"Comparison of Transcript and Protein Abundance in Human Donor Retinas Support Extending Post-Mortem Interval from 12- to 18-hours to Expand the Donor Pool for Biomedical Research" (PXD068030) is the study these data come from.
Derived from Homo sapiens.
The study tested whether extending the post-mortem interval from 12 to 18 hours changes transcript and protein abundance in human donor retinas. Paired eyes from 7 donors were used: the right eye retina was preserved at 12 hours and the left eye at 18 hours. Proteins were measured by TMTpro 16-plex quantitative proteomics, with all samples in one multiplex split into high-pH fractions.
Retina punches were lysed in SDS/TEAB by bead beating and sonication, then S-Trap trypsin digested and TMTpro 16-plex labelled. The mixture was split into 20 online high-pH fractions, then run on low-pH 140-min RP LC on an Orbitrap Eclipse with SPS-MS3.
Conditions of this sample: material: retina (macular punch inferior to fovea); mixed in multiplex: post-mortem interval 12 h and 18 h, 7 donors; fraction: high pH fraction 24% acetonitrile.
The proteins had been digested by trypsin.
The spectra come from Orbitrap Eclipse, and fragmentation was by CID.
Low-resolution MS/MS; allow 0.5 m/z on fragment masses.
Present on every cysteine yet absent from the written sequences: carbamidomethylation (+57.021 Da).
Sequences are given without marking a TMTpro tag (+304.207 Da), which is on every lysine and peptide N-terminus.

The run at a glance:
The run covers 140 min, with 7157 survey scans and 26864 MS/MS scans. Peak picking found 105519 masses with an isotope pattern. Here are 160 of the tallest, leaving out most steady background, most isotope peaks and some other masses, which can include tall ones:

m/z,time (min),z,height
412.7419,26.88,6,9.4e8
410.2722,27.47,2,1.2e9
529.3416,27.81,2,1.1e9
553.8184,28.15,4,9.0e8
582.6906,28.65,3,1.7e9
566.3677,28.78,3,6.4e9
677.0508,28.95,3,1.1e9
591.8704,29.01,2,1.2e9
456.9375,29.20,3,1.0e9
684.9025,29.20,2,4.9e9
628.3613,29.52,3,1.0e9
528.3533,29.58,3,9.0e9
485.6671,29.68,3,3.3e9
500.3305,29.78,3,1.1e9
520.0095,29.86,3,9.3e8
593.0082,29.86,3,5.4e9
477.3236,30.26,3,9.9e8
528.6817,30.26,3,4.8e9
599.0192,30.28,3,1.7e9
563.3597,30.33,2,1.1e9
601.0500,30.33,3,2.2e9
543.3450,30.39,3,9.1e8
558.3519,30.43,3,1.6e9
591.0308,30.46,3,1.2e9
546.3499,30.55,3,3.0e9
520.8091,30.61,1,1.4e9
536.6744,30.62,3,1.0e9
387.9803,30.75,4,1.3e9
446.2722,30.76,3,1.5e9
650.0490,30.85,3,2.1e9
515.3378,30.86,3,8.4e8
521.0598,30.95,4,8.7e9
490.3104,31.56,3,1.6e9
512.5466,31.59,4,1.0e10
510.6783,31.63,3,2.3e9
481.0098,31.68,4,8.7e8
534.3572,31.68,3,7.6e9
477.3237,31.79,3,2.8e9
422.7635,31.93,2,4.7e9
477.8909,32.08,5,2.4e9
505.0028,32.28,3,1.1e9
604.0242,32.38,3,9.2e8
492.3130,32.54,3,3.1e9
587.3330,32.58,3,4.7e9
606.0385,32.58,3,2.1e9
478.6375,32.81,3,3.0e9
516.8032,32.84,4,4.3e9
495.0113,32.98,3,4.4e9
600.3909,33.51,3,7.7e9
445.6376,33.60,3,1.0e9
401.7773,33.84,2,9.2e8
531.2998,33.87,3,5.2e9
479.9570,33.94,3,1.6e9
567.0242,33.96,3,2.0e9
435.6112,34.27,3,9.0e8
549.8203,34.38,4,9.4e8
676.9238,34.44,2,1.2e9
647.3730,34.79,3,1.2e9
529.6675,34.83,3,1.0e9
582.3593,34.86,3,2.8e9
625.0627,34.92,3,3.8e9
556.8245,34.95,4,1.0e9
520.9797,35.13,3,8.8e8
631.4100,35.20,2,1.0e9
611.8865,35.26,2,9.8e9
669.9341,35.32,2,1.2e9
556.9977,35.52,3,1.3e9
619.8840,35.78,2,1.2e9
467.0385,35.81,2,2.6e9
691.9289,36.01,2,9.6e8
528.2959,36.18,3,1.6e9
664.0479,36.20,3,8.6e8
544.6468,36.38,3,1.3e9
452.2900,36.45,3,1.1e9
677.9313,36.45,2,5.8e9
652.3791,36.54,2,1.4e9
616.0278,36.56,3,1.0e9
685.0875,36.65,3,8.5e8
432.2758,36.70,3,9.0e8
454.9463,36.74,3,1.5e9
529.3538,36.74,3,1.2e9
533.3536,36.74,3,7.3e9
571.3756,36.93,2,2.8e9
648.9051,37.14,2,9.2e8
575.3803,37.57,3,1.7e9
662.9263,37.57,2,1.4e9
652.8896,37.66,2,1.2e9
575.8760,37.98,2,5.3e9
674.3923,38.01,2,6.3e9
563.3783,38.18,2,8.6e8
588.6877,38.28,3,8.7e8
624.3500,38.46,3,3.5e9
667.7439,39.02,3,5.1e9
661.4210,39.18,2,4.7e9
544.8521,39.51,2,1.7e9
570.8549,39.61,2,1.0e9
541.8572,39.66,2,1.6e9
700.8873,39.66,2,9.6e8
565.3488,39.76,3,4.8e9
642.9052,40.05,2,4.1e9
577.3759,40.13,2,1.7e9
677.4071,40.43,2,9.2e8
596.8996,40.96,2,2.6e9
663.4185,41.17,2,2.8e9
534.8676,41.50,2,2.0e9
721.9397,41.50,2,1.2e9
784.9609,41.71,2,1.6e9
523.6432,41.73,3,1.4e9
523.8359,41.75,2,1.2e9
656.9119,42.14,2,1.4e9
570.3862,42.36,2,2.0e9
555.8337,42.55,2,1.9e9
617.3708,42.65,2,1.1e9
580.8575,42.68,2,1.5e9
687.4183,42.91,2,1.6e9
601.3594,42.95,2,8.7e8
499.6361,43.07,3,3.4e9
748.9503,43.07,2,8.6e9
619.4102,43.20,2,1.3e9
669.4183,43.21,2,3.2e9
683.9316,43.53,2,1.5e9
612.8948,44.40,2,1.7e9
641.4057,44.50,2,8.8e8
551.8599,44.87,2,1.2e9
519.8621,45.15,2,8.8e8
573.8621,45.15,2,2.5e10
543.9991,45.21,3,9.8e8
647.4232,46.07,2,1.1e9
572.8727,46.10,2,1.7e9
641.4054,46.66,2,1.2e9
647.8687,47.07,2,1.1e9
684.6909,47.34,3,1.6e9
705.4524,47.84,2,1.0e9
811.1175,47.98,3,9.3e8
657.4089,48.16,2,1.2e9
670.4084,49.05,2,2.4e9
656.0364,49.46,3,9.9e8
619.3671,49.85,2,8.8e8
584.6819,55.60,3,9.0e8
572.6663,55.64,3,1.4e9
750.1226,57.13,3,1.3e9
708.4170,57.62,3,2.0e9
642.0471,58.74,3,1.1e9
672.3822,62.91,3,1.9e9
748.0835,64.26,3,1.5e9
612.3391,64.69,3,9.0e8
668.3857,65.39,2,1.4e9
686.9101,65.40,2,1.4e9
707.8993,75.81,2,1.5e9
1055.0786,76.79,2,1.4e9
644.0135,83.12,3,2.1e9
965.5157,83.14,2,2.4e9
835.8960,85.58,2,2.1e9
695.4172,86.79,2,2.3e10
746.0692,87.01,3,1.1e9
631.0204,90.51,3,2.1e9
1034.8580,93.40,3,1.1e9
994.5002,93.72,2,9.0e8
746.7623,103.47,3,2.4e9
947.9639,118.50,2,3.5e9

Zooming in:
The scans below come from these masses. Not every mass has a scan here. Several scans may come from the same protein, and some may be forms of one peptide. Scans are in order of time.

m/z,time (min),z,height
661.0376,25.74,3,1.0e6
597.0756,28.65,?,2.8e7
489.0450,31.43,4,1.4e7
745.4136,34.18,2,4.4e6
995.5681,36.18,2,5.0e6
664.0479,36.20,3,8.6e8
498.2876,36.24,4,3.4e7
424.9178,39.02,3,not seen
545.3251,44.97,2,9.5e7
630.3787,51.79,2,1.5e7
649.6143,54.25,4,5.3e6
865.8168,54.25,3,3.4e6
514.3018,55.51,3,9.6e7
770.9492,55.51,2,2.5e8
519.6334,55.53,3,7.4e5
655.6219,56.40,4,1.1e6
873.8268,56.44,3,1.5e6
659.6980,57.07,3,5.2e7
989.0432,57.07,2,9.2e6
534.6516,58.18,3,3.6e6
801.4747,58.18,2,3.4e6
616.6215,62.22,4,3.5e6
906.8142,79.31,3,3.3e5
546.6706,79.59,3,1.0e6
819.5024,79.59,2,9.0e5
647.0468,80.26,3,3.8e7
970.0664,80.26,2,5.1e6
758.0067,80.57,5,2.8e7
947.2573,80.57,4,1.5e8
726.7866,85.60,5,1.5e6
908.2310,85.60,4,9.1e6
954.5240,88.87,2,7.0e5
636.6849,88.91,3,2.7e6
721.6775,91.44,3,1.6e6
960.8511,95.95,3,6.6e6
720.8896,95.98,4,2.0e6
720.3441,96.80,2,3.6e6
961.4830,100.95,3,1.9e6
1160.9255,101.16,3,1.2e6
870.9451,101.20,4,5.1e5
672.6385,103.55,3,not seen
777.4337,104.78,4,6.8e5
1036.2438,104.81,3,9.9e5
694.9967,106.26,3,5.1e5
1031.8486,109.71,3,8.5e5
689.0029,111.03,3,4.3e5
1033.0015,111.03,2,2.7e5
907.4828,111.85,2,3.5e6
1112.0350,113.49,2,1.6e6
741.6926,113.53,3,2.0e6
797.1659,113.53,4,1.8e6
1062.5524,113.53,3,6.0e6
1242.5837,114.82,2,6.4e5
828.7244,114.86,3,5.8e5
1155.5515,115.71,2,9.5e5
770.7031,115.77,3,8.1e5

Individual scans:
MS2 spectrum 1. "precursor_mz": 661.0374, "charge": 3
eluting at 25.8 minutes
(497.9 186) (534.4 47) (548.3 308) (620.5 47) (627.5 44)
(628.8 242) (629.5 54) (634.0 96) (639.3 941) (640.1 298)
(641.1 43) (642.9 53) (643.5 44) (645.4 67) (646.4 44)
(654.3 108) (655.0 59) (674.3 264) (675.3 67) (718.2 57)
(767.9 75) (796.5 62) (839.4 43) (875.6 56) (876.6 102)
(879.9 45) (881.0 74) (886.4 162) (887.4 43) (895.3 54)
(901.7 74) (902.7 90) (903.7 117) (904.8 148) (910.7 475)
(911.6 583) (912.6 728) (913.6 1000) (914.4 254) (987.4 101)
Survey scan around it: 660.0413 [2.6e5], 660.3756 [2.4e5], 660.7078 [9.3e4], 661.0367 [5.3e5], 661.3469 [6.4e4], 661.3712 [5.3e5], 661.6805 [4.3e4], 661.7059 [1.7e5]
Proposed peptides:
1. KQETPDQVGSQR	0.99
Ion assignments:
- b3++, 497.9
- b4++, 548.3
- b6++, 654.3
- y6, 674.3
- y6 isotope, 675.3
- b8++, 767.9
- b9++, 796.5
- y8, 886.4
- y8 isotope, 887.4
- y9, 987.4

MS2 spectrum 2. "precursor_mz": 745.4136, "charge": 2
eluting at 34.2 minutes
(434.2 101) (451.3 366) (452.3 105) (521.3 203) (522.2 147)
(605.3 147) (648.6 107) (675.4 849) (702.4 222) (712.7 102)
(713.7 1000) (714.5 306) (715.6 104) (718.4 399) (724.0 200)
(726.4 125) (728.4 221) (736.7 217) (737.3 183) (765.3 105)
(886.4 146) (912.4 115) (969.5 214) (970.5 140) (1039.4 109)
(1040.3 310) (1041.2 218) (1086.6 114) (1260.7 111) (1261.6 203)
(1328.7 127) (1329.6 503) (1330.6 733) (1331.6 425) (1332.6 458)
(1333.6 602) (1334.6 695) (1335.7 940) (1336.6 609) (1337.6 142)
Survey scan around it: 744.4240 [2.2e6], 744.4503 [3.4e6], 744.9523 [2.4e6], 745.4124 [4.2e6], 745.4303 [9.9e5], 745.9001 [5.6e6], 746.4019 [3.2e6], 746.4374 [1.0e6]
Proposed peptides:
1. TDSACSLK	0.85
Ion assignments:
- y1-NH3, 434.2
- y1, 451.3
- y1 isotope, 452.3
- b2, 521.3
- parent-H2O++, 736.7
- y6, 969.5
- y6 isotope, 970.5
- b7, 1039.4

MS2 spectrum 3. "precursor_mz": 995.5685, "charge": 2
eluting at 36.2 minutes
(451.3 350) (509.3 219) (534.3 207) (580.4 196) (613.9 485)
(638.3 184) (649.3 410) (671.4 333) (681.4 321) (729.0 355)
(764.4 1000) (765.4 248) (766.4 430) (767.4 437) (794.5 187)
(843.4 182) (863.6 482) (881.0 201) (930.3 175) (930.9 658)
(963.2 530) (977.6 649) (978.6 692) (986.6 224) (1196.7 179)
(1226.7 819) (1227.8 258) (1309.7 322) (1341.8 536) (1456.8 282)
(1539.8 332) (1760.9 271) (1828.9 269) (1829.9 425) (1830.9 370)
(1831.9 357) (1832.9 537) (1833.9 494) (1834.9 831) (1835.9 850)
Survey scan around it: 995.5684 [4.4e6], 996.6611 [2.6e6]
Proposed peptides:
1. NDDDKLTEK	0.99
Ion assignments:
- y1, 451.3
- b2, 534.3
- y2, 580.4
- y5++, 613.9
- b3, 649.3
- y6++, 671.4
- y3, 681.4
- y7++, 729.0
- b4, 764.4
- b4 isotope, 765.4
- y4, 794.5
- parent-H2O++, 986.6
- b5, 1196.7
- y5, 1226.7
- y5 isotope, 1227.8
- b6, 1309.7
- y6, 1341.8
- y7, 1456.8
- b8, 1539.8

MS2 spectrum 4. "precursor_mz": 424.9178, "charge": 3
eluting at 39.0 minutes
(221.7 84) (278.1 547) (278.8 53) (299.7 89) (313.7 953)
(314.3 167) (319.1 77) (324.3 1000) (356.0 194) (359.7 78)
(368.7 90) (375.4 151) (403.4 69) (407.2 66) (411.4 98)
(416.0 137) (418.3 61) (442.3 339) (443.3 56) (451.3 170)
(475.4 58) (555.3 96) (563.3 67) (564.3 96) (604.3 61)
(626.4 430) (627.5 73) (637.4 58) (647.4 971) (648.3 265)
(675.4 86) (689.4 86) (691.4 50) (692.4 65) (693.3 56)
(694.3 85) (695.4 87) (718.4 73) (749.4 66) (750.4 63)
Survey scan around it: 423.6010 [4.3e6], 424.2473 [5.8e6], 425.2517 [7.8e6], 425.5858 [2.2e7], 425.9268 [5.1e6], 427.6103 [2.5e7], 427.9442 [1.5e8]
Proposed peptides:
1. HLAPEVFR	0.90
Ion assignments:
- b1++, 221.7
- b2++, 278.1
- b3++, 313.7
- y5++, 324.3
- y6++, 359.7
- b1, 442.3
- b1 isotope, 443.3
- b2, 555.3
- b3, 626.4
- b3 isotope, 627.5
- y5, 647.4
- y5 isotope, 648.3
- y6, 718.4

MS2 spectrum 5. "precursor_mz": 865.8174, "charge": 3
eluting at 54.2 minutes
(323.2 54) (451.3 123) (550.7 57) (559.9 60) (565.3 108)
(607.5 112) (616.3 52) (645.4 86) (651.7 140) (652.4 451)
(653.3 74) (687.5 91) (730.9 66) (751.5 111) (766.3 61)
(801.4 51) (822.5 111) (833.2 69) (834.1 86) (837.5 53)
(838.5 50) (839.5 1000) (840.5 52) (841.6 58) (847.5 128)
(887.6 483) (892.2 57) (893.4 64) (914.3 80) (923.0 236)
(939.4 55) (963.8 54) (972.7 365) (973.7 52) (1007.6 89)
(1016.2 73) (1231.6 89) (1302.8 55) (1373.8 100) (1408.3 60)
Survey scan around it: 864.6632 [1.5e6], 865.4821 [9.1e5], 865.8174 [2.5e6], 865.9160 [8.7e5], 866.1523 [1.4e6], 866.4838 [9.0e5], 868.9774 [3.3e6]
Proposed peptides:
1. QAAAAATQTIAASQNAAVSNK	0.99
Ion assignments:
- y1, 451.3
- y2, 565.3
- b10-H2O++, 607.5
- b10++, 616.3
- b11++, 651.7
- y3, 652.4
- y3 isotope, 653.3
- b12++, 687.5
- y4, 751.5
- y5, 822.5
- b16++, 887.6
- y6, 893.4
- b17++, 923.0
- b18++, 972.7
- y7, 1007.6
- b19++, 1016.2
- b10, 1231.6
- b11, 1302.8
- b12, 1373.8

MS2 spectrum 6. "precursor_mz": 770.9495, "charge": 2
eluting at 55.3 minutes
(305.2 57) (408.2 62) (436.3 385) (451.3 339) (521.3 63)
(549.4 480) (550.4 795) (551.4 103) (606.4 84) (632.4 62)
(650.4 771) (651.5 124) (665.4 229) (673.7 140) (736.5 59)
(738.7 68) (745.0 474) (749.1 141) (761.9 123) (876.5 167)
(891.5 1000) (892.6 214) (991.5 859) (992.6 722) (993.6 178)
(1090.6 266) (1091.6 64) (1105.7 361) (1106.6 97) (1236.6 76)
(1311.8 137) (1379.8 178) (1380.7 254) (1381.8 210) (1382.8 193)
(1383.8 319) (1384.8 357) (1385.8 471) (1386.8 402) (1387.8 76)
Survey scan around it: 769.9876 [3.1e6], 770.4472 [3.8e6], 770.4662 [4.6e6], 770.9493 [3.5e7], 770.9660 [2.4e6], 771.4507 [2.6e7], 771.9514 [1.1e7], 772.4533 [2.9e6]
Proposed peptides:
1. MITPEDVK	0.99
Ion assignments:
- a1, 408.2
- b1, 436.3
- y1, 451.3
- a2, 521.3
- b2, 549.4
- y2, 550.4
- y2 isotope, 551.4
- b3-H2O, 632.4
- b3, 650.4
- b3 isotope, 651.5
- y3, 665.4
- parent-H2O++, 761.9
- b5, 876.5
- y5, 891.5
- y5 isotope, 892.6
- b6, 991.5
- y6, 992.6
- y6 isotope, 993.6
- b7, 1090.6
- b7 isotope, 1091.6
- y7, 1105.7
- y7 isotope, 1106.6

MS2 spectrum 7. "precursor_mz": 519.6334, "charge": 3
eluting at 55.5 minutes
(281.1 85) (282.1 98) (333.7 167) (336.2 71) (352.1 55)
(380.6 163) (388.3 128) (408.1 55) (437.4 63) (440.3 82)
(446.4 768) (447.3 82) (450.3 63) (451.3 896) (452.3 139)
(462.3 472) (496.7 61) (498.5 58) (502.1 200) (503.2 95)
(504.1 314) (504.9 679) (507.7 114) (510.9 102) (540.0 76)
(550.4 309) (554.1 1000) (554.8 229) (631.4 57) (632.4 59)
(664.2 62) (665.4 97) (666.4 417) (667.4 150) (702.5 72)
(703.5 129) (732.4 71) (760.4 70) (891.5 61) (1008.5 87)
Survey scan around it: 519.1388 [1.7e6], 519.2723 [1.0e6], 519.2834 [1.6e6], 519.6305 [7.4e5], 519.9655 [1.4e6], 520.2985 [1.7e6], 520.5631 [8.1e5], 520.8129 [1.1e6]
Relative to scan 6, this peptide measures about 15.99 Da heavier. The peaks in common include scan 6's y1, y2, y3 and y5. Moved by the same mass: that scan's b3 to 666.4.
Proposed peptides:
1. M[Oxidation]ITPEDVK	0.99
Ion assignments:
- b3++ or y3++, 333.7
- y5-H2O++, 437.4
- y5++, 446.4
- y1, 451.3
- y6++, 496.7
- b6++, 504.1
- y2, 550.4
- b7++, 554.1
- y3, 665.4
- b3, 666.4
- b3 isotope, 667.4
- y5, 891.5

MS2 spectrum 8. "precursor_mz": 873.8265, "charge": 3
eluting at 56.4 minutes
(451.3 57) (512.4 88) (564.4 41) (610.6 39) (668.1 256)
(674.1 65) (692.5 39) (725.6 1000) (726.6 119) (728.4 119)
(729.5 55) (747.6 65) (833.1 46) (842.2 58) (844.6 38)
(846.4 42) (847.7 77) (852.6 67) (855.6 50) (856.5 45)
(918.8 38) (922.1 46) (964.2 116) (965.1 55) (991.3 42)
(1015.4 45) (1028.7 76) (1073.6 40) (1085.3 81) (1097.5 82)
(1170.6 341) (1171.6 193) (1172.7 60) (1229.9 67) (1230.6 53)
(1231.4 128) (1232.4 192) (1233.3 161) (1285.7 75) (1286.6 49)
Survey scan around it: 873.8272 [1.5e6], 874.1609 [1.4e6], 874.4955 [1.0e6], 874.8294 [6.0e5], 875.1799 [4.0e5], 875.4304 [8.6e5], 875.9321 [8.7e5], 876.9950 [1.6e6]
Proposed peptides:
1. GAASKPVDDPSMYQLK	0.99
Ion assignments:
- y1, 451.3
- b5++, 512.4
- y2, 564.4
- b7++, 610.6
- b8++, 668.1
- y3, 692.5
- b9++, 725.6
- y4, 855.6
- b13++, 964.2
- y12++, 1015.4
- b14++, 1028.7
- y6, 1073.6
- b15++ or y14-H2O++, 1085.3
- y7, 1170.6
- y7 isotope, 1171.6
- y8, 1285.7
- y8 isotope, 1286.6

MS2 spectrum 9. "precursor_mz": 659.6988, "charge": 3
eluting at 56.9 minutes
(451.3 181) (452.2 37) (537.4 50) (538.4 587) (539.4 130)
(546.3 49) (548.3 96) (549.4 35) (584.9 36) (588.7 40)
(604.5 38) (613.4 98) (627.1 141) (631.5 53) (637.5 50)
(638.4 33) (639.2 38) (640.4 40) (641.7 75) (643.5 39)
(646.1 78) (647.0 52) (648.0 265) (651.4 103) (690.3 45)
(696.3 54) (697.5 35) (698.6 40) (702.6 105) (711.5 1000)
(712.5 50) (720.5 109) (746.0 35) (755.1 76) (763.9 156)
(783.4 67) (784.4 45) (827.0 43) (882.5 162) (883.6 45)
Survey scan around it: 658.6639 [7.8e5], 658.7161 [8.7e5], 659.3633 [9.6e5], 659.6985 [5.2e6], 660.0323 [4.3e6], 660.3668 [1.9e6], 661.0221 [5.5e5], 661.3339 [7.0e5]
Proposed peptides:
1. SLYDVDGNGTISK	0.85
Ion assignments:
- y1, 451.3
- y1 isotope, 452.2
- y2, 538.4
- y2 isotope, 539.4
- y8++, 548.3
- b9++, 613.4
- a3, 640.4
- y3, 651.4
- b11-H2O++, 711.5
- b11++, 720.5
- b12++, 763.9
- b4, 783.4
- b5, 882.5
- b5 isotope, 883.6

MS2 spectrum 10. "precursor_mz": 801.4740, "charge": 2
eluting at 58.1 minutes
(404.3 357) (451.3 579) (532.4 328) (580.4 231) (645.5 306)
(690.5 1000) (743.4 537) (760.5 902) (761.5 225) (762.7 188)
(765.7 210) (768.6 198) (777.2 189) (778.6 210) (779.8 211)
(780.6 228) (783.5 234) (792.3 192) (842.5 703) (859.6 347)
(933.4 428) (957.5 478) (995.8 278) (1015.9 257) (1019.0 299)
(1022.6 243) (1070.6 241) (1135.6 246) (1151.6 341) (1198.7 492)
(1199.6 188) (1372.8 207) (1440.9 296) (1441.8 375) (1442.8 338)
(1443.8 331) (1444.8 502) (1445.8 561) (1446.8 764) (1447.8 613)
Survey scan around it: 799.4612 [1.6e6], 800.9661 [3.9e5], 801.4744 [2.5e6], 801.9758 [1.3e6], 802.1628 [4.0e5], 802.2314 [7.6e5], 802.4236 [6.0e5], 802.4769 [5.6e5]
Proposed peptides:
1. VQIDVYEK	0.99
Ion assignments:
- b1, 404.3
- y1, 451.3
- b2, 532.4
- y2, 580.4
- b3, 645.5
- y3, 743.4
- b4, 760.5
- b4 isotope, 761.5
- parent-H2O++, 792.3
- y4, 842.5
- b5, 859.6
- y5, 957.5
- b6, 1022.6
- y6, 1070.6
- b7, 1151.6
- y7, 1198.7
- y7 isotope, 1199.6

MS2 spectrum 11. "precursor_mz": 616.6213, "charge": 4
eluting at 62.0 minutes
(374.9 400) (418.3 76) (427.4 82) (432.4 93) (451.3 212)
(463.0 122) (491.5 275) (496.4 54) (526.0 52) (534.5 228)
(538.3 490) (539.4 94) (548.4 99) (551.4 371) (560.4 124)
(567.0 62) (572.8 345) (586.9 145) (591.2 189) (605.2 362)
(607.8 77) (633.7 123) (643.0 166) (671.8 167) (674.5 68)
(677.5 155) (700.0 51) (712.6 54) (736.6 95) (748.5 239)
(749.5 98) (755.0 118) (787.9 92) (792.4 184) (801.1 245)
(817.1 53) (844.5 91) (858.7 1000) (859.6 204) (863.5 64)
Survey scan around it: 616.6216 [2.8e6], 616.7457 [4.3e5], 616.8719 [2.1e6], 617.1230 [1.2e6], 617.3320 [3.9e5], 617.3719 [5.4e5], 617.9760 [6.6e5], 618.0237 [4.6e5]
Proposed peptides:
1. IPPLQADKEDPISK	0.99
Ion assignments:
- y4++, 374.9
- b1, 418.3
- y5++, 432.4
- y1, 451.3
- y2, 538.3
- y2 isotope, 539.4
- b8++, 736.6
- y4, 748.5
- y4 isotope, 749.5
- b9++, 801.1
- b10++, 858.7
- y5, 863.5

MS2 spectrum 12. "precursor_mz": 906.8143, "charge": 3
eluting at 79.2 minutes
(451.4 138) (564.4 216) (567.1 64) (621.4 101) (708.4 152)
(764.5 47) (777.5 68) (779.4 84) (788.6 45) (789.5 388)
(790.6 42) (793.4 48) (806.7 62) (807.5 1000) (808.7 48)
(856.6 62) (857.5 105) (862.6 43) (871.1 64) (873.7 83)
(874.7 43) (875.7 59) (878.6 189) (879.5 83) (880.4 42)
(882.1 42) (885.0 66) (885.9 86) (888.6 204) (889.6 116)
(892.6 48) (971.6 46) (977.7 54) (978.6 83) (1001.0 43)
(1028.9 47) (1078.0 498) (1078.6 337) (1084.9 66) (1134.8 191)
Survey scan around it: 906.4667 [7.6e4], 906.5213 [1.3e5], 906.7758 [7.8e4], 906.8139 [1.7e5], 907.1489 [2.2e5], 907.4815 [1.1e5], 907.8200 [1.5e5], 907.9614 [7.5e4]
Proposed peptides:
1. CISVDVSQDYNQVENVIK	0.90
Ion assignments:
- y1, 451.4
- y2, 564.4
- b4, 764.5
- y4, 777.5
- b11++, 793.4
- b12++, 857.5
- y12++, 871.1
- y5-H2O, 888.6
- b14++, 971.6
- b6, 978.6
- b16++, 1078.0
- b17++, 1134.8

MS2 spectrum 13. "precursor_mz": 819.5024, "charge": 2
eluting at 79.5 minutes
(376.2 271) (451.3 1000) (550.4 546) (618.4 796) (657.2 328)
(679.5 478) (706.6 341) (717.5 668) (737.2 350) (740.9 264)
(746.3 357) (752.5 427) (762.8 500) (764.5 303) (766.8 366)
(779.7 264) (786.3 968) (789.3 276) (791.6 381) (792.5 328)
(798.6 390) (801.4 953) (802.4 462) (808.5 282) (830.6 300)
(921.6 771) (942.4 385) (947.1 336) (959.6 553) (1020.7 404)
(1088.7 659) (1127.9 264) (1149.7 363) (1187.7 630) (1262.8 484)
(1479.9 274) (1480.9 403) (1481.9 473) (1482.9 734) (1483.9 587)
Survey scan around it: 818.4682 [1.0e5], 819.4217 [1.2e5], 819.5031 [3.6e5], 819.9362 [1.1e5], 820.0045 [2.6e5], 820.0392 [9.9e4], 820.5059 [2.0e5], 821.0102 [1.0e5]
Proposed peptides:
1. ALEVLEEVK	0.99
Ion assignments:
- b1, 376.2
- y1, 451.3
- y2, 550.4
- b3, 618.4
- y3, 679.5
- b4, 717.5
- y4, 808.5
- b5, 830.6
- y5, 921.6
- b6, 959.6
- y6, 1020.7
- b7, 1088.7
- y7, 1149.7
- b8, 1187.7
- y8, 1262.8

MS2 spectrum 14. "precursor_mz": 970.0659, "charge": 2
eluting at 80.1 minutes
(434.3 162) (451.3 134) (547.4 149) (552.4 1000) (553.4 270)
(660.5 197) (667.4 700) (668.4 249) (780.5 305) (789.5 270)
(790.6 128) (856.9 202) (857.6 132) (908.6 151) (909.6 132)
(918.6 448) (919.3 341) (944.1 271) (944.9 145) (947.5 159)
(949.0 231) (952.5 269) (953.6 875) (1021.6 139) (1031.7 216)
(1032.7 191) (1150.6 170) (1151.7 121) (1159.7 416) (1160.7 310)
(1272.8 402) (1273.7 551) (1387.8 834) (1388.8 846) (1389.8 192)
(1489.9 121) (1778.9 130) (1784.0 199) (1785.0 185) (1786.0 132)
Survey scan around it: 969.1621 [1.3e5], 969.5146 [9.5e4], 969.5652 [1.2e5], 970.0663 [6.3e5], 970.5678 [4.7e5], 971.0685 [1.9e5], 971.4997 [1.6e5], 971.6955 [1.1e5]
Proposed peptides:
1. EILEELQLN[Deamidated]TK	0.99
Ion assignments:
- b1, 434.3
- y1, 451.3
- b2, 547.4
- y2, 552.4
- y2 isotope, 553.4
- b3, 660.5
- y3, 667.4
- y3 isotope, 668.4
- y4, 780.5
- b4, 789.5
- b4 isotope, 790.6
- y5, 908.6
- b5, 918.6
- y6, 1021.6
- b6, 1031.7
- y7, 1150.6
- y7 isotope, 1151.7
- b7, 1159.7
- b7 isotope, 1160.7
- b8, 1272.8
- b9, 1387.8
- b9 isotope, 1388.8

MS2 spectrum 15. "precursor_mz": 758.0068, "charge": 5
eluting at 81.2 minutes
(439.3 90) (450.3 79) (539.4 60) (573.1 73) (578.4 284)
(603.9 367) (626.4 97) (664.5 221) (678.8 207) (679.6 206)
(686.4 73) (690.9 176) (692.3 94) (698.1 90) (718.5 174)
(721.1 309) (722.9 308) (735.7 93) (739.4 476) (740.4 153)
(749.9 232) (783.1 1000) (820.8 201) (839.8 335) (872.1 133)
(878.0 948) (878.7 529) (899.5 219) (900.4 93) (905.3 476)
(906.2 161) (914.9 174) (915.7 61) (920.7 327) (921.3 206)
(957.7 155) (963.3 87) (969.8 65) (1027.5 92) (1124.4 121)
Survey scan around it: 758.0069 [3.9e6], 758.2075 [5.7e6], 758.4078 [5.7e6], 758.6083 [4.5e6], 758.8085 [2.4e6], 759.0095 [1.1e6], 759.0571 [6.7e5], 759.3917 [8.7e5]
Proposed peptides:
1. YASICQQN[Deamidated]GIVPIVEPEILPDGDHDLKR	0.95
Ion assignments:
- b5++, 450.3
- b2, 539.4
- y7++, 573.1
- b3, 626.4
- b9++, 664.5
- y9++, 678.8
- b10++, 721.1
- y10++, 735.7
- b4, 739.4
- b4 isotope, 740.4
- y17+++, 749.9
- y18+++, 783.1
- y19+++, 820.8
- y20+++, 839.8
- y21+++, 878.0
- b5, 899.5
- b5 isotope, 900.4
- y13++, 905.3
- y22+++, 920.7
- y23+++, 963.3
- y14++, 969.8
- b6, 1027.5
- y17++, 1124.4

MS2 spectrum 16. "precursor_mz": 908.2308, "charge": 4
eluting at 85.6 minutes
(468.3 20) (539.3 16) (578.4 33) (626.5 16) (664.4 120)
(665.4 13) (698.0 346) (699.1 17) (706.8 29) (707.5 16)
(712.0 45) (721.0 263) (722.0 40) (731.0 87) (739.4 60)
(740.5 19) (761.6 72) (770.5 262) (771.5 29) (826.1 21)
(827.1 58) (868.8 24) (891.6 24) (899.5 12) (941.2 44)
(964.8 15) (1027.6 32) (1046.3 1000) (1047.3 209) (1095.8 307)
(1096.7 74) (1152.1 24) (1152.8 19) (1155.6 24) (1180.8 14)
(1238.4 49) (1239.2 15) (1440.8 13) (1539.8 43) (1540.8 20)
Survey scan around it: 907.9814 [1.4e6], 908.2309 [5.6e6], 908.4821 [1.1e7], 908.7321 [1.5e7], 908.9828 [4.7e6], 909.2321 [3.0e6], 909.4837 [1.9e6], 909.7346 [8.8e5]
Compared with scan 15, this peptide measures about 156.10 Da lighter. Shared peaks include that scan's b2, b3, b4, b5, b6, b9++ and b10++. Moved by the same mass, divided by the ion's charge: that scan's y13++ to 827.1 (y12++ here), y14++ to 891.6 (y13++ here), y17++ to 1046.3 (y16++ here), y17+++ to 698.0 (y16+++ here), y18+++ to 731.0 (y17+++ here).
Proposed peptides:
1. YASICQQN[Deamidated]GIVPIVEPEILPDGDHDLK	0.95
Ion assignments:
- b1, 468.3
- b2, 539.3
- b3, 626.5
- b9++, 664.4
- y16+++, 698.0
- b10++, 721.0
- y17+++, 731.0
- b4, 739.4
- b4 isotope, 740.5
- b11++, 770.5
- y20+++, 826.1
- y12++, 827.1
- y21+++, 868.8
- y13++, 891.6
- b5, 899.5
- y14++, 941.2
- b6, 1027.6
- y16++, 1046.3
- y17++, 1095.8
- y18++, 1152.1
- b7, 1155.6
- y20++, 1238.4
- b10, 1440.8
- b11, 1539.8
- b11 isotope, 1540.8

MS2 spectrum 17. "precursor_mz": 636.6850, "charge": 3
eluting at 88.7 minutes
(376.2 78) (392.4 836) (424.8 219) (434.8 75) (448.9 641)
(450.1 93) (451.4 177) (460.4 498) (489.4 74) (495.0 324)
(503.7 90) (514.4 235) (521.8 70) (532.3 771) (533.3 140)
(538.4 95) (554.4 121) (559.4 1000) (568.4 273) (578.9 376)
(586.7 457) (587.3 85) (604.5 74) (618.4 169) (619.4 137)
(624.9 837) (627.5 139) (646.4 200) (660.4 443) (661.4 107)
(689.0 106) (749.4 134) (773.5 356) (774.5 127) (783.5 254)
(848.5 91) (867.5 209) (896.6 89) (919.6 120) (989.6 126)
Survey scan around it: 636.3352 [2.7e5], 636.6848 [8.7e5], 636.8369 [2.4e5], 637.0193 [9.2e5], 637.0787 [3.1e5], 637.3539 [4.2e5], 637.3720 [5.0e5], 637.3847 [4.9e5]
Proposed peptides:
1. SVEEVASEIQPFLR	0.99
Ion assignments:
- b1, 392.4
- b7-H2O++ or y8++, 495.0
- b7++, 503.7
- y4-H2O, 514.4
- y9-H2O++, 521.8
- y4, 532.3
- y4 isotope, 533.3
- b8-H2O++, 559.4
- b8++, 568.4
- b9++, 624.9
- y5, 660.4
- y5 isotope, 661.4
- b10++, 689.0
- b4, 749.4
- y6, 773.5
- y6 isotope, 774.5
- b5, 848.5
- b13++, 867.5
- b6, 919.6
- y8, 989.6

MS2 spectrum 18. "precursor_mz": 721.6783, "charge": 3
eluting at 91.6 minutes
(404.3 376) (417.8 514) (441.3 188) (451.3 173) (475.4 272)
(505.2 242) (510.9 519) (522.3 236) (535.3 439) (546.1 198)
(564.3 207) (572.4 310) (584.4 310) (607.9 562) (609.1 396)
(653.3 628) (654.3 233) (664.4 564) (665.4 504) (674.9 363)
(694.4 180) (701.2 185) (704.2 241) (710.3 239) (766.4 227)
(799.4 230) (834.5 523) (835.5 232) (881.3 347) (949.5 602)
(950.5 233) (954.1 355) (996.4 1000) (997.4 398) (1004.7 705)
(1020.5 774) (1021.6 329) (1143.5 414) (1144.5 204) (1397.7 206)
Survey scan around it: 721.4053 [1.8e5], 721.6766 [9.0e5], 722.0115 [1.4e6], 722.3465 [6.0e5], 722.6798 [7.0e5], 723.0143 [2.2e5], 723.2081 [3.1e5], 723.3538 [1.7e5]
Proposed peptides:
1. VMEGLDAFDDLMQHTH	0.99
Ion assignments:
- b1, 404.3
- y7++, 441.3
- b6++, 475.4
- y4-NH3, 505.2
- y4, 522.3
- b2, 535.3
- y9++, 572.4
- b8++, 584.4
- y10++, 607.9
- y5, 653.3
- y5 isotope, 654.3
- b3, 664.4
- y6, 766.4
- b5, 834.5
- b5 isotope, 835.5
- y7, 881.3
- b6, 949.5
- b6 isotope, 950.5
- b14++, 954.1
- y8, 996.4
- y8 isotope, 997.4
- b15++, 1004.7
- b7, 1020.5
- b7 isotope, 1021.6
- y9, 1143.5
- y9 isotope, 1144.5
- b10, 1397.7

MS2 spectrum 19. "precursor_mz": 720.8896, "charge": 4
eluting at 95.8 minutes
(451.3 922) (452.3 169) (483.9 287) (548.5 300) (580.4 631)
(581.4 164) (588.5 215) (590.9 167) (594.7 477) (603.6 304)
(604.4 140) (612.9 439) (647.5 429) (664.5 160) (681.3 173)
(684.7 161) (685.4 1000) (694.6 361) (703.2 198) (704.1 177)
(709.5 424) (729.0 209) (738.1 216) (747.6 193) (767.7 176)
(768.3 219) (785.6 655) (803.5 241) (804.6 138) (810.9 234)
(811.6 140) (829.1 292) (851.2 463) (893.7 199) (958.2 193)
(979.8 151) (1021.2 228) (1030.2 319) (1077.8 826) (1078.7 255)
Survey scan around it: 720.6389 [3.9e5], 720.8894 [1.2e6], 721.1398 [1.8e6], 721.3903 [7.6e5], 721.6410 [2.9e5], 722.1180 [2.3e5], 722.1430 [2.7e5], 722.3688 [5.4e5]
Proposed peptides:
1. IGITNYEEYSLIQETIEEK	0.99
Ion assignments:
- y1, 451.3
- y1 isotope, 452.3
- b6++, 483.9
- y2, 580.4
- y2 isotope, 581.4
- b3, 588.5
- y7++, 590.9
- y8++, 647.5
- b9-H2O++, 685.4
- b9++, 694.6
- y3, 709.5
- b10-H2O++, 729.0
- b10++, 738.1
- y10++, 747.6
- b11-H2O++, 785.6
- b5, 803.5
- b5 isotope, 804.6
- y11++, 829.1
- b12++, 851.2
- y12++, 893.7
- y13++, 958.2
- b14++, 979.8
- b15-H2O++, 1021.2
- b15++, 1030.2
- b16-H2O++, 1077.8

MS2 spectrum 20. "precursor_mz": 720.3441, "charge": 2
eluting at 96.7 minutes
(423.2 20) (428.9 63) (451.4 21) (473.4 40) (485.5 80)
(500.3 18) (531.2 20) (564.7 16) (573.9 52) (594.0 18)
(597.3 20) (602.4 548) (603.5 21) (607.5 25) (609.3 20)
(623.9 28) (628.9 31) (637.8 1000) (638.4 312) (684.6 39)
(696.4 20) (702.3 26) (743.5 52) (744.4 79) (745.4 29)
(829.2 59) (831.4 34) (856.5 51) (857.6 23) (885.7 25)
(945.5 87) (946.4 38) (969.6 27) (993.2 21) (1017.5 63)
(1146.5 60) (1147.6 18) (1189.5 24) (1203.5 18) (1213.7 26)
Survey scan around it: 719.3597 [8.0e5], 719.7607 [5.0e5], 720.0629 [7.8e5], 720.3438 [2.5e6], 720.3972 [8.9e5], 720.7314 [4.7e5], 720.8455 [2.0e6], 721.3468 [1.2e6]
Proposed peptides:
1. EYFSWEGAF	0.90
Ion assignments:
- y4, 423.2
- b2, 597.3
- y5, 609.3
- b3, 744.4
- b3 isotope, 745.4
- b4, 831.4
- b5, 1017.5
- b6, 1146.5
- b6 isotope, 1147.6
- b7, 1203.5

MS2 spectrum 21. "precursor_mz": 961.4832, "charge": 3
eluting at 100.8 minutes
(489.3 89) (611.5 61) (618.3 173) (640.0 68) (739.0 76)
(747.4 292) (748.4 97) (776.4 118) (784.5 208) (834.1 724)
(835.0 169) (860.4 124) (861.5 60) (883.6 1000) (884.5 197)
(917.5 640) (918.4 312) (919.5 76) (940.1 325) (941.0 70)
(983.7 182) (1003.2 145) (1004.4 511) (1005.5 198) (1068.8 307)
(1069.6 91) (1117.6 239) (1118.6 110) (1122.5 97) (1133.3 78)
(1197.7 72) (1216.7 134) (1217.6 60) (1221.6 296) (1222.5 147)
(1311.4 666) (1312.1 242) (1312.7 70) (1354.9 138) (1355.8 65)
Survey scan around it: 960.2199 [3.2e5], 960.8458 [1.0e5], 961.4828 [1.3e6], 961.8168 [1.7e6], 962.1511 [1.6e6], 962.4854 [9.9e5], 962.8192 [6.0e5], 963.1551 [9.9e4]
Proposed peptides:
1. TLQEWCVGCEVVLSGIEEQVSR	0.99
Ion assignments:
- y4, 489.3
- b7++, 611.5
- y5, 618.3
- b8++, 640.0
- y6, 747.4
- y6 isotope, 748.4
- b4, 776.4
- b10++, 784.5
- b11++, 834.1
- y7, 860.4
- y7 isotope, 861.5
- b12++, 883.6
- y8, 917.5
- y8 isotope, 918.4
- b13++, 940.1
- b14++, 983.7
- b15-H2O++, 1003.2
- y9, 1004.4
- y9 isotope, 1005.5
- b16++, 1068.8
- y10, 1117.6
- b6, 1122.5
- b17++, 1133.3
- b18++, 1197.7
- y11, 1216.7
- y11 isotope, 1217.6
- b7, 1221.6
- b7 isotope, 1222.5
- b20++, 1311.4
- b21++, 1354.9

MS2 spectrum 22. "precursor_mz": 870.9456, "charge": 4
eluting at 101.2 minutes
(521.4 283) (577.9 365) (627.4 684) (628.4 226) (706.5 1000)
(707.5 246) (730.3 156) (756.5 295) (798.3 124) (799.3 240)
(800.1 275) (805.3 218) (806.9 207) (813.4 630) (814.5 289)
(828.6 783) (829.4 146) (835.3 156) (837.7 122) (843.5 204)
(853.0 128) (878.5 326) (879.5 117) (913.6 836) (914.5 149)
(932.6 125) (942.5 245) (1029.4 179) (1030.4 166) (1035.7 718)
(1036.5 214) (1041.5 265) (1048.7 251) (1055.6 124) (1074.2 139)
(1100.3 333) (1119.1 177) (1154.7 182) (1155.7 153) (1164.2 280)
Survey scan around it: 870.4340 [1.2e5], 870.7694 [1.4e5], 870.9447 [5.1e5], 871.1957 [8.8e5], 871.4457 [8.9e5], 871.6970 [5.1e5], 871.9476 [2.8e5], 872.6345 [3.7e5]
Proposed peptides:
1. ASQTSVYLQEWDIPFEQVELGEPIGQGR	0.90
Ion assignments:
- y11++ or b8++, 577.9
- y6, 627.4
- y6 isotope, 628.4
- y13++ or b10++, 706.5
- y7, 756.5
- y8, 813.4
- y8 isotope, 814.5
- y15++, 828.6
- b6, 878.5
- b6 isotope, 879.5
- b13++, 913.6
- y17++, 942.5
- b15++ or y18++, 1035.7
- b7, 1041.5
- y10, 1055.6
- y19++ or b16++, 1100.3
- y11 or b8, 1154.7
- y20++ or b17++, 1164.2

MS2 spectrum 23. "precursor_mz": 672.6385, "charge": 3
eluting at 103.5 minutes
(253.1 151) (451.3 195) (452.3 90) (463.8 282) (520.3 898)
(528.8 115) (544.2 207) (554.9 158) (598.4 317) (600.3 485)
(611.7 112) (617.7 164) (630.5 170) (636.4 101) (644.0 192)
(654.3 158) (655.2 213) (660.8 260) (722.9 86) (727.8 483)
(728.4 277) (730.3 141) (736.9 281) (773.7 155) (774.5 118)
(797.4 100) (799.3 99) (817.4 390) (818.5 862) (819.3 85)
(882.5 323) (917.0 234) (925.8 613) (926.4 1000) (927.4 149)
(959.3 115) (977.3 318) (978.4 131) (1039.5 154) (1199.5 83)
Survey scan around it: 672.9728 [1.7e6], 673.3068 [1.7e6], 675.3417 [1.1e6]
Proposed peptides:
1. FSEEELCSWYQSF	0.99
Ion assignments:
- y2, 253.1
- b5++, 463.8
- b6++, 520.3
- y4, 544.2
- b7++, 600.3
- b8++, 644.0
- b9-H2O++, 727.8
- y5, 730.3
- b9++, 736.9
- b4, 797.4
- y6-H2O, 799.3
- y6, 817.4
- b10++, 818.5
- b11++, 882.5
- b12-H2O++, 917.0
- b12++, 925.8
- b5, 926.4
- b5 isotope, 927.4
- y7-H2O, 959.3
- y7, 977.3
- y7 isotope, 978.4
- b6, 1039.5
- b7, 1199.5

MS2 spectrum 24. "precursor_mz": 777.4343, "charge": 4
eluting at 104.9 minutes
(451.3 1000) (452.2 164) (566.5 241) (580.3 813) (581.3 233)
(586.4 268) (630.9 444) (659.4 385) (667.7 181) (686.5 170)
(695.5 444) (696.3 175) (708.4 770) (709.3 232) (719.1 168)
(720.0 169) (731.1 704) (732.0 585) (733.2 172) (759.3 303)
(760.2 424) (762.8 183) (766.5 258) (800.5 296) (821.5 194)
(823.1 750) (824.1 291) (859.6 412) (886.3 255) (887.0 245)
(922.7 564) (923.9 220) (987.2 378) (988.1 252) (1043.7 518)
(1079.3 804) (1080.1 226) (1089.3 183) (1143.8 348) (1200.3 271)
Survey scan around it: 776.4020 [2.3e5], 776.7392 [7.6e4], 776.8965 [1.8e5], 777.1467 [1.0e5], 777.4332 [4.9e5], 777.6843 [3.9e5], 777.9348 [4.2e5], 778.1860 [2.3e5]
Proposed peptides:
1. QLLLSADSGAEAALQAELAEIQEK	0.99
Ion assignments:
- y1, 451.3
- y1 isotope, 452.2
- y2, 580.3
- y2 isotope, 581.3
- b3, 659.4
- y3, 708.4
- y3 isotope, 709.3
- b12++, 731.1
- b13++, 766.5
- y4, 821.5
- b14++, 823.1
- y13++ or b5, 859.6
- b16++, 922.7
- b17++, 987.2
- b18++, 1043.7
- b19++, 1079.3
- y18++, 1089.3
- b20++, 1143.8
- b21++, 1200.3

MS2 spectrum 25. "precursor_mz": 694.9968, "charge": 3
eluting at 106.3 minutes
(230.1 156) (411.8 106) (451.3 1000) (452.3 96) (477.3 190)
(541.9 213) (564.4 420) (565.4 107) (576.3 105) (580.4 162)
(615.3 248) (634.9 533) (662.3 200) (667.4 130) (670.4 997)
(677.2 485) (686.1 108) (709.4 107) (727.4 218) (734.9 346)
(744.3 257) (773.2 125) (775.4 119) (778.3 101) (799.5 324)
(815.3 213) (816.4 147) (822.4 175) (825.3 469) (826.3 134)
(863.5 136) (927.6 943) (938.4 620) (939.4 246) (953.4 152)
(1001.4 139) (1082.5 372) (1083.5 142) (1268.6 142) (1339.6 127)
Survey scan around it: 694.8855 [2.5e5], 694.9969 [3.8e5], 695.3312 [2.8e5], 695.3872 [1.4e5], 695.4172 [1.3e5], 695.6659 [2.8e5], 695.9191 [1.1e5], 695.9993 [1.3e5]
Proposed peptides:
1. FQELMEWAEEQQPN	0.99
Ion assignments:
- y2, 230.1
- b4++, 411.8
- b5++, 477.3
- b6++, 541.9
- b2, 580.4
- y5, 615.3
- b7++, 634.9
- b8++, 670.4
- b3, 709.4
- b9++, 734.9
- y6, 744.3
- b10++, 799.5
- y7, 815.3
- b4, 822.4
- b11++, 863.5
- b12++, 927.6
- b5, 953.4
- y8, 1001.4
- b6, 1082.5
- b6 isotope, 1083.5
- b7, 1268.6
- b8, 1339.6

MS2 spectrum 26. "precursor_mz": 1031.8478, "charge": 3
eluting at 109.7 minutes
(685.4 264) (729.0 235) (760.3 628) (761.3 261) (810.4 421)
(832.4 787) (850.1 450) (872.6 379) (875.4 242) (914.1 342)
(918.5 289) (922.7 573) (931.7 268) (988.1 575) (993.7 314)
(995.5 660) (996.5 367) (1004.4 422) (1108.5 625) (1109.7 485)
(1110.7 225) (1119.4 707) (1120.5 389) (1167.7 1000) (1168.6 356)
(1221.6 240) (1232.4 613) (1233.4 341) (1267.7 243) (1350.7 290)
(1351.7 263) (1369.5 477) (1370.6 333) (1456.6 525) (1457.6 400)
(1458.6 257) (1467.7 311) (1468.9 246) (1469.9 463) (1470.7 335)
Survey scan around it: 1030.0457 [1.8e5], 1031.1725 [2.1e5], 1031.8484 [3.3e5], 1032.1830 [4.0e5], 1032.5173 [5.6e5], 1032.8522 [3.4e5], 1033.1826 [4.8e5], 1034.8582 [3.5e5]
Proposed peptides:
1. GVELEYILETWSHLDEDQQELSR	0.99
Ion assignments:
- y11++ or b4-H2O, 685.4
- y12++, 729.0
- y6, 760.3
- y6 isotope, 761.3
- b11-H2O++, 810.4
- b5, 832.4
- y14++, 872.6
- y7, 875.4
- b13++, 931.7
- b14++, 988.1
- y16++, 993.7
- b6, 995.5
- b6 isotope, 996.5
- y8, 1004.4
- b7, 1108.5
- b7 isotope, 1109.7
- y9, 1119.4
- y9 isotope, 1120.5
- b17++, 1167.7
- b8, 1221.6
- y10, 1232.4
- y10 isotope, 1233.4
- b9, 1350.7
- b9 isotope, 1351.7
- y11, 1369.5
- y11 isotope, 1370.6
- y12, 1456.6
- y12 isotope, 1457.6

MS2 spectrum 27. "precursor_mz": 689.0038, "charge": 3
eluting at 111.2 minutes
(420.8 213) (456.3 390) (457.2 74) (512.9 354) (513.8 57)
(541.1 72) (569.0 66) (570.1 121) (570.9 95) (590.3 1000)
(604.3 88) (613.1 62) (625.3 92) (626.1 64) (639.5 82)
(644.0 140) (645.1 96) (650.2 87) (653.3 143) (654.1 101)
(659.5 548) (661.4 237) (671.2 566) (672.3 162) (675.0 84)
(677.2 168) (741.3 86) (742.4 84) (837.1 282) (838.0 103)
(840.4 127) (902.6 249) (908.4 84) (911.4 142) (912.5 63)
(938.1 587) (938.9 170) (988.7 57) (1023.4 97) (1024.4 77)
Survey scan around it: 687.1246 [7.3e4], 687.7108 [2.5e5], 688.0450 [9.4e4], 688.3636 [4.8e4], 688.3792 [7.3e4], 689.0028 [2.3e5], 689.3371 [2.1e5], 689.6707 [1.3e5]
Proposed peptides:
1. LCYVALDFEQEMATA	0.90
Ion assignments:
- b5++, 456.3
- y10-H2O++, 569.0
- b8++, 644.0
- y6, 650.2
- b3, 741.3
- b11++, 837.1
- b4, 840.4
- b12++, 902.6
- b5, 911.4
- b5 isotope, 912.5
- b13++, 938.1
- b14++, 988.7

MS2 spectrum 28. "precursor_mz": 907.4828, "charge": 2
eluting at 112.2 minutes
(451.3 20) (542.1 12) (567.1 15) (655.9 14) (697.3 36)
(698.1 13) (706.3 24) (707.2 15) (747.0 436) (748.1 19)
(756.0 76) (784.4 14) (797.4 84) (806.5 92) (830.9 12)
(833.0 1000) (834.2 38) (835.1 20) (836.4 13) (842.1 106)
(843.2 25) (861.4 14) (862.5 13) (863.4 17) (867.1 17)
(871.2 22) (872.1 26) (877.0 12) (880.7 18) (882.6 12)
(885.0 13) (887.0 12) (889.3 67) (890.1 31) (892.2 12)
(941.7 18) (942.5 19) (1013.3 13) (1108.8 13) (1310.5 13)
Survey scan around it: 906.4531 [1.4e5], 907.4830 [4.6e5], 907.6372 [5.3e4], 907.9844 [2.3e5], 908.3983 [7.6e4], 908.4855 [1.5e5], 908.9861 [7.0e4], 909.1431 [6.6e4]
Proposed peptides:
1. YTPEEIAMATVTAL	0.60
Ion assignments:
- y7, 706.3

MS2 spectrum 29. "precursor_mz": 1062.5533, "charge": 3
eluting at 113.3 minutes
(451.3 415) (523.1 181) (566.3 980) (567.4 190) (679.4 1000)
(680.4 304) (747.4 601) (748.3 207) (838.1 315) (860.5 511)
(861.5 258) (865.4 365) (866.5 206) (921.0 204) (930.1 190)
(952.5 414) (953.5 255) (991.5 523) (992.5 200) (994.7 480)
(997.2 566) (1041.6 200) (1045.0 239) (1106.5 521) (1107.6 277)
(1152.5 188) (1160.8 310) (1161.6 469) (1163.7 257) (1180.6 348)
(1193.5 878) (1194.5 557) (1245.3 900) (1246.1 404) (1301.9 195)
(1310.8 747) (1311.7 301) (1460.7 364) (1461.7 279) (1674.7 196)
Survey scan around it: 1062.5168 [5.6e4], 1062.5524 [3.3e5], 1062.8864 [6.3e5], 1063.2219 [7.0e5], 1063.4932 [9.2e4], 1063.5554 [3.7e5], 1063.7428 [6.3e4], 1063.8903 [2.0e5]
Proposed peptides:
1. DDLVLMDSPGIDVTTELDSWIDK	0.99
Ion assignments:
- y1, 451.3
- y2, 566.3
- y2 isotope, 567.4
- y3, 679.4
- y3 isotope, 680.4
- b4, 747.4
- b4 isotope, 748.3
- b13++, 838.1
- b5, 860.5
- b5 isotope, 861.5
- y4, 865.4
- y4 isotope, 866.5
- b15-H2O++, 930.1
- y5, 952.5
- y5 isotope, 953.5
- b6, 991.5
- b6 isotope, 992.5
- b16-H2O++, 994.7
- y15++, 997.2
- b7, 1106.5
- b7 isotope, 1107.6
- b19-H2O++ or b19-NH3++, 1152.5
- b19++, 1160.8
- y18++, 1163.7
- y7, 1180.6
- b8, 1193.5
- b8 isotope, 1194.5
- b20-H2O++, 1245.3
- b21++, 1310.8
- b11, 1460.7
- b11 isotope, 1461.7
- b13, 1674.7

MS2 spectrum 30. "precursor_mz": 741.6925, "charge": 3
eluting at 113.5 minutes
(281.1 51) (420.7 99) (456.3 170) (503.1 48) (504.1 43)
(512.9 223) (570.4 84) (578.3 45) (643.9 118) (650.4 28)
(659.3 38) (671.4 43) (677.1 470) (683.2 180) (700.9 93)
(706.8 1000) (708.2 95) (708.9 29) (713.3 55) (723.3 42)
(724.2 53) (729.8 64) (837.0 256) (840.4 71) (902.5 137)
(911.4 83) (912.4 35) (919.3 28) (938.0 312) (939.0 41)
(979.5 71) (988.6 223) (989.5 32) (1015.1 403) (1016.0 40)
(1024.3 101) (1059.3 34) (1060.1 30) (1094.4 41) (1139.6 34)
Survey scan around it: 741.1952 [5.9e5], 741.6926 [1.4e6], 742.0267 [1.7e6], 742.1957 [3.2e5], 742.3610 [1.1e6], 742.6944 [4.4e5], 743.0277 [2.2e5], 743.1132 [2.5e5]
Against scan 27, this peptide measures about 158.07 Da heavier. Recurring here: that scan's b4, b5, b5++, b8++, b11++, b12++, b13++ and b14++.
Proposed peptides:
1. LCYVALDFEQEMATAAS	0.90
Ion assignments:
- b4++, 420.7
- b5++, 456.3
- b6++, 512.9
- b7++, 570.4
- b2, 578.3
- b8++, 643.9
- b9++, 708.2
- a3, 713.3
- b3-H2O, 723.3
- b11++, 837.0
- b4, 840.4
- b12++, 902.5
- b5, 911.4
- b5 isotope, 912.4
- y9-H2O, 919.3
- b13++, 938.0
- b14-H2O++, 979.5
- b14++, 988.6
- b15-H2O++, 1015.1
- b15++, 1024.3
- b7, 1139.6

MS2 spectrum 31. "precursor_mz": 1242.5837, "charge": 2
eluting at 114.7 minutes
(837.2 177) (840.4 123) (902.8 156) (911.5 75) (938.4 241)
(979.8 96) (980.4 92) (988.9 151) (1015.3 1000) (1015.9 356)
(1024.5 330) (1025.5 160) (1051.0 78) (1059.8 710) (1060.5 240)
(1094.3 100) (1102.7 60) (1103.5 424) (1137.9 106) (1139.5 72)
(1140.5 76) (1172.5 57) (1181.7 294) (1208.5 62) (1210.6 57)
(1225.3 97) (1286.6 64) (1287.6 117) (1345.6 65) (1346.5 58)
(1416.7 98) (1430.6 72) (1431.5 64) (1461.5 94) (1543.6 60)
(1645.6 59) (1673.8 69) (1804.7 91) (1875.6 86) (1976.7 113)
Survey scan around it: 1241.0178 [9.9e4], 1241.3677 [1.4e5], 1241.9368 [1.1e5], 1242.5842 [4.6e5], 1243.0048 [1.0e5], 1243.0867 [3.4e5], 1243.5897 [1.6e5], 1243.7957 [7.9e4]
Against scan 30, the neutral mass is about 261.10 Da heavier. Recurring here: that scan's b4, b5 and b7.
Proposed peptides:
1. LCYVALDFEQEMATAASSSS	0.90
Ion assignments:
- b4, 840.4
- b5, 911.5
- b6, 1024.5
- b6 isotope, 1025.5
- b7, 1139.5
- b8, 1286.6
- y13, 1345.6
- y13 isotope, 1346.5
- b10, 1543.6

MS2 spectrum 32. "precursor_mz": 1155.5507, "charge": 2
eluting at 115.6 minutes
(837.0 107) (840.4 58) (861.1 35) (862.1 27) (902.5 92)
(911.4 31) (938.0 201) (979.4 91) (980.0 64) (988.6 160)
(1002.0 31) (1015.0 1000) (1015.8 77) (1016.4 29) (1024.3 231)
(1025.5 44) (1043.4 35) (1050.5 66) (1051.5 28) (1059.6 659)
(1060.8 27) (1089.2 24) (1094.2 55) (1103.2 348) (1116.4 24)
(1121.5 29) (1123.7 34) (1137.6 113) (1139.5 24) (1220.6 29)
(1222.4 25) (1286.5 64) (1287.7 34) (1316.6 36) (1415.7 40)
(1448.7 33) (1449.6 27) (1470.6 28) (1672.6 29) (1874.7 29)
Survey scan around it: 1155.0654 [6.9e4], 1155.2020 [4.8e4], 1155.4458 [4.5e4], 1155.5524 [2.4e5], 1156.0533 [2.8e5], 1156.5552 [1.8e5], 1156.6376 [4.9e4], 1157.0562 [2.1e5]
Relative to scan 30, this peptide measures about 87.03 Da heavier. Shared peaks include scan 30's b4, b5 and b7.
Proposed peptides:
1. LCYVALDFEQEMATAASS	0.90
Ion assignments:
- b4, 840.4
- b5, 911.4
- y10, 1024.3
- y10 isotope, 1025.5
- b7-H2O, 1121.5
- b7, 1139.5
- b9, 1415.7
- y14, 1470.6
- b11, 1672.6

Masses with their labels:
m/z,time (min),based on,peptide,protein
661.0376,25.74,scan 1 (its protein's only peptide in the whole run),KQETPDQVGSQR,PRKCE (rests on one peptide)
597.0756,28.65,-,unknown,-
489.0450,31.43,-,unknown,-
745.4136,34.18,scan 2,TDSACSLK,SYNE1
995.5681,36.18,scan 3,NDDDKLTEK,RCVRN
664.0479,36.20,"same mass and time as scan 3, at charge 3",NDDDKLTEK,RCVRN
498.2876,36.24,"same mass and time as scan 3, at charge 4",NDDDKLTEK,RCVRN
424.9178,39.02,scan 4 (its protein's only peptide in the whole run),HLAPEVFR,ABLIM1 (rests on one peptide)
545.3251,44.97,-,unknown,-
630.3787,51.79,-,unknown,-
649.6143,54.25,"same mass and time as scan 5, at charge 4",QAAAAATQTIAASQNAAVSNK,TLN2
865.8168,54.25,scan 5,QAAAAATQTIAASQNAAVSNK,TLN2
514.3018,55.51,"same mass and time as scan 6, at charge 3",MITPEDVK,RCVRN
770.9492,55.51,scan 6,MITPEDVK,RCVRN
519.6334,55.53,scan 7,M[Oxidation]ITPEDVK,RCVRN
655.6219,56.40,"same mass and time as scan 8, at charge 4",GAASKPVDDPSMYQLK,TLN2
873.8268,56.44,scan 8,GAASKPVDDPSMYQLK,TLN2
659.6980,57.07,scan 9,SLYDVDGNGTISK,RCVRN
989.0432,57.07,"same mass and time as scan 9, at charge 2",SLYDVDGNGTISK,RCVRN
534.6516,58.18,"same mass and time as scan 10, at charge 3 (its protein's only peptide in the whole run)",VQIDVYEK,PCYOX1L (rests on one peptide)
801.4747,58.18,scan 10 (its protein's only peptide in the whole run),VQIDVYEK,PCYOX1L (rests on one peptide)
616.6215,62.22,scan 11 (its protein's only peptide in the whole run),IPPLQADKEDPISK,RPE65 (rests on one peptide)
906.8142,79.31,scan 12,CISVDVSQDYNQVENVIK,KDSR
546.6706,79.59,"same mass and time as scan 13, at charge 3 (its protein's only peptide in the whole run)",ALEVLEEVK,CCT6B (rests on one peptide)
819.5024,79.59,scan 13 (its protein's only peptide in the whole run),ALEVLEEVK,CCT6B (rests on one peptide)
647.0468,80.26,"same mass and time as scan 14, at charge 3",EILEELQLN[Deamidated]TK,RCVRN
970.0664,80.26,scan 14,EILEELQLN[Deamidated]TK,RCVRN
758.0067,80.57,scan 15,YASICQQN[Deamidated]GIVPIVEPEILPDGDHDLKR,ALDOC (or a close relative)
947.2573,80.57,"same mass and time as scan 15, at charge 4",YASICQQN[Deamidated]GIVPIVEPEILPDGDHDLKR,ALDOC (or a close relative)
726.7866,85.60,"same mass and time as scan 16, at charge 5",YASICQQN[Deamidated]GIVPIVEPEILPDGDHDLK,ALDOC (or a close relative)
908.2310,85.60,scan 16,YASICQQN[Deamidated]GIVPIVEPEILPDGDHDLK,ALDOC (or a close relative)
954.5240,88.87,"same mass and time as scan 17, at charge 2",SVEEVASEIQPFLR,DSP
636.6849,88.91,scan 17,SVEEVASEIQPFLR,DSP
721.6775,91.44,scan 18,VMEGLDAFDDLMQHTH,PTGES2
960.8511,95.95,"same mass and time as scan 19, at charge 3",IGITNYEEYSLIQETIEEK,TLN2
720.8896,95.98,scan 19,IGITNYEEYSLIQETIEEK,TLN2
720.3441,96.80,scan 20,EYFSWEGAF,EEF1G
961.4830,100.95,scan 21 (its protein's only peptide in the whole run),TLQEWCVGCEVVLSGIEEQVSR,COPS7A (rests on one peptide)
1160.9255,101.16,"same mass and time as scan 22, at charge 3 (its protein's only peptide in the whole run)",ASQTSVYLQEWDIPFEQVELGEPIGQGR,KSR1 (rests on one peptide)
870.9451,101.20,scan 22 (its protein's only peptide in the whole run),ASQTSVYLQEWDIPFEQVELGEPIGQGR,KSR1 (rests on one peptide)
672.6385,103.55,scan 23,FSEEELCSWYQSF,RCVRN
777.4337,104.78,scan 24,QLLLSADSGAEAALQAELAEIQEK,SYNE1
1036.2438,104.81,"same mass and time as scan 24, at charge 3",QLLLSADSGAEAALQAELAEIQEK,SYNE1
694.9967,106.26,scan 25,FQELMEWAEEQQPN,SYNE1
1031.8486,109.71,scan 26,GVELEYILETWSHLDEDQQELSR,SYNE1
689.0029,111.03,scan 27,LCYVALDFEQEMATA,ACTG1 (or a close relative)
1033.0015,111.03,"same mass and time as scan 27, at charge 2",LCYVALDFEQEMATA,ACTG1 (or a close relative)
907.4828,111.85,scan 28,YTPEEIAMATVTAL (uncertain),"ALDOC, if the peptide is right"
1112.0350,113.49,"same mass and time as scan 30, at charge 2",LCYVALDFEQEMATAAS,ACTG1 (or a close relative)
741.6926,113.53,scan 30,LCYVALDFEQEMATAAS,ACTG1 (or a close relative)
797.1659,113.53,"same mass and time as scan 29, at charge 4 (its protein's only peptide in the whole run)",DDLVLMDSPGIDVTTELDSWIDK,MFN2 (rests on one peptide)
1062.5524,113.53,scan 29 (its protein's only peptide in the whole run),DDLVLMDSPGIDVTTELDSWIDK,MFN2 (rests on one peptide)
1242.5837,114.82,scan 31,LCYVALDFEQEMATAASSSS,ACTG1 (or a close relative)
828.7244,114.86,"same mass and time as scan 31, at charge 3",LCYVALDFEQEMATAASSSS,ACTG1 (or a close relative)
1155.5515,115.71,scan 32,LCYVALDFEQEMATAASS,ACTG1 (or a close relative)
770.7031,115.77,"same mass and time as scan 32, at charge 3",LCYVALDFEQEMATAASS,ACTG1 (or a close relative)

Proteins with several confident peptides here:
- Scans 2, 24, 25 and 26: 4 peptides of Nesprin-1 (SYNE1, Q8NF91). These scans cover residues 4353-4366, 6681-6703, 7630-7653 and 8072-8079 of its 8797 residues.
- Scans 3, 6, 7, 9, 14 and 23: 5 peptides of Recoverin (RCVRN, P35243). These scans cover residues 12-35, 107-119, 132-139 and 162-170 of its 200 residues.
- Scans 5, 8 and 19: 3 peptides of Talin-2 (TLN2, Q9Y4G6). These scans cover residues 121-139, 926-946 and 2101-2116 of its 2542 residues.
- Scans 15 and 16: 2 peptides of Fructose-bisphosphate aldolase C (ALDOC, P09972). These scans cover residues 174-201 of its 364 residues. Each could also come from a close relative. Scan 28 may belong here too.
- Scans 27, 30, 31 and 32: 4 peptides of Actin, cytoplasmic 2 (ACTG1, P63261). These scans cover residues 216-235 of its 375 residues. Each could also come from a close relative.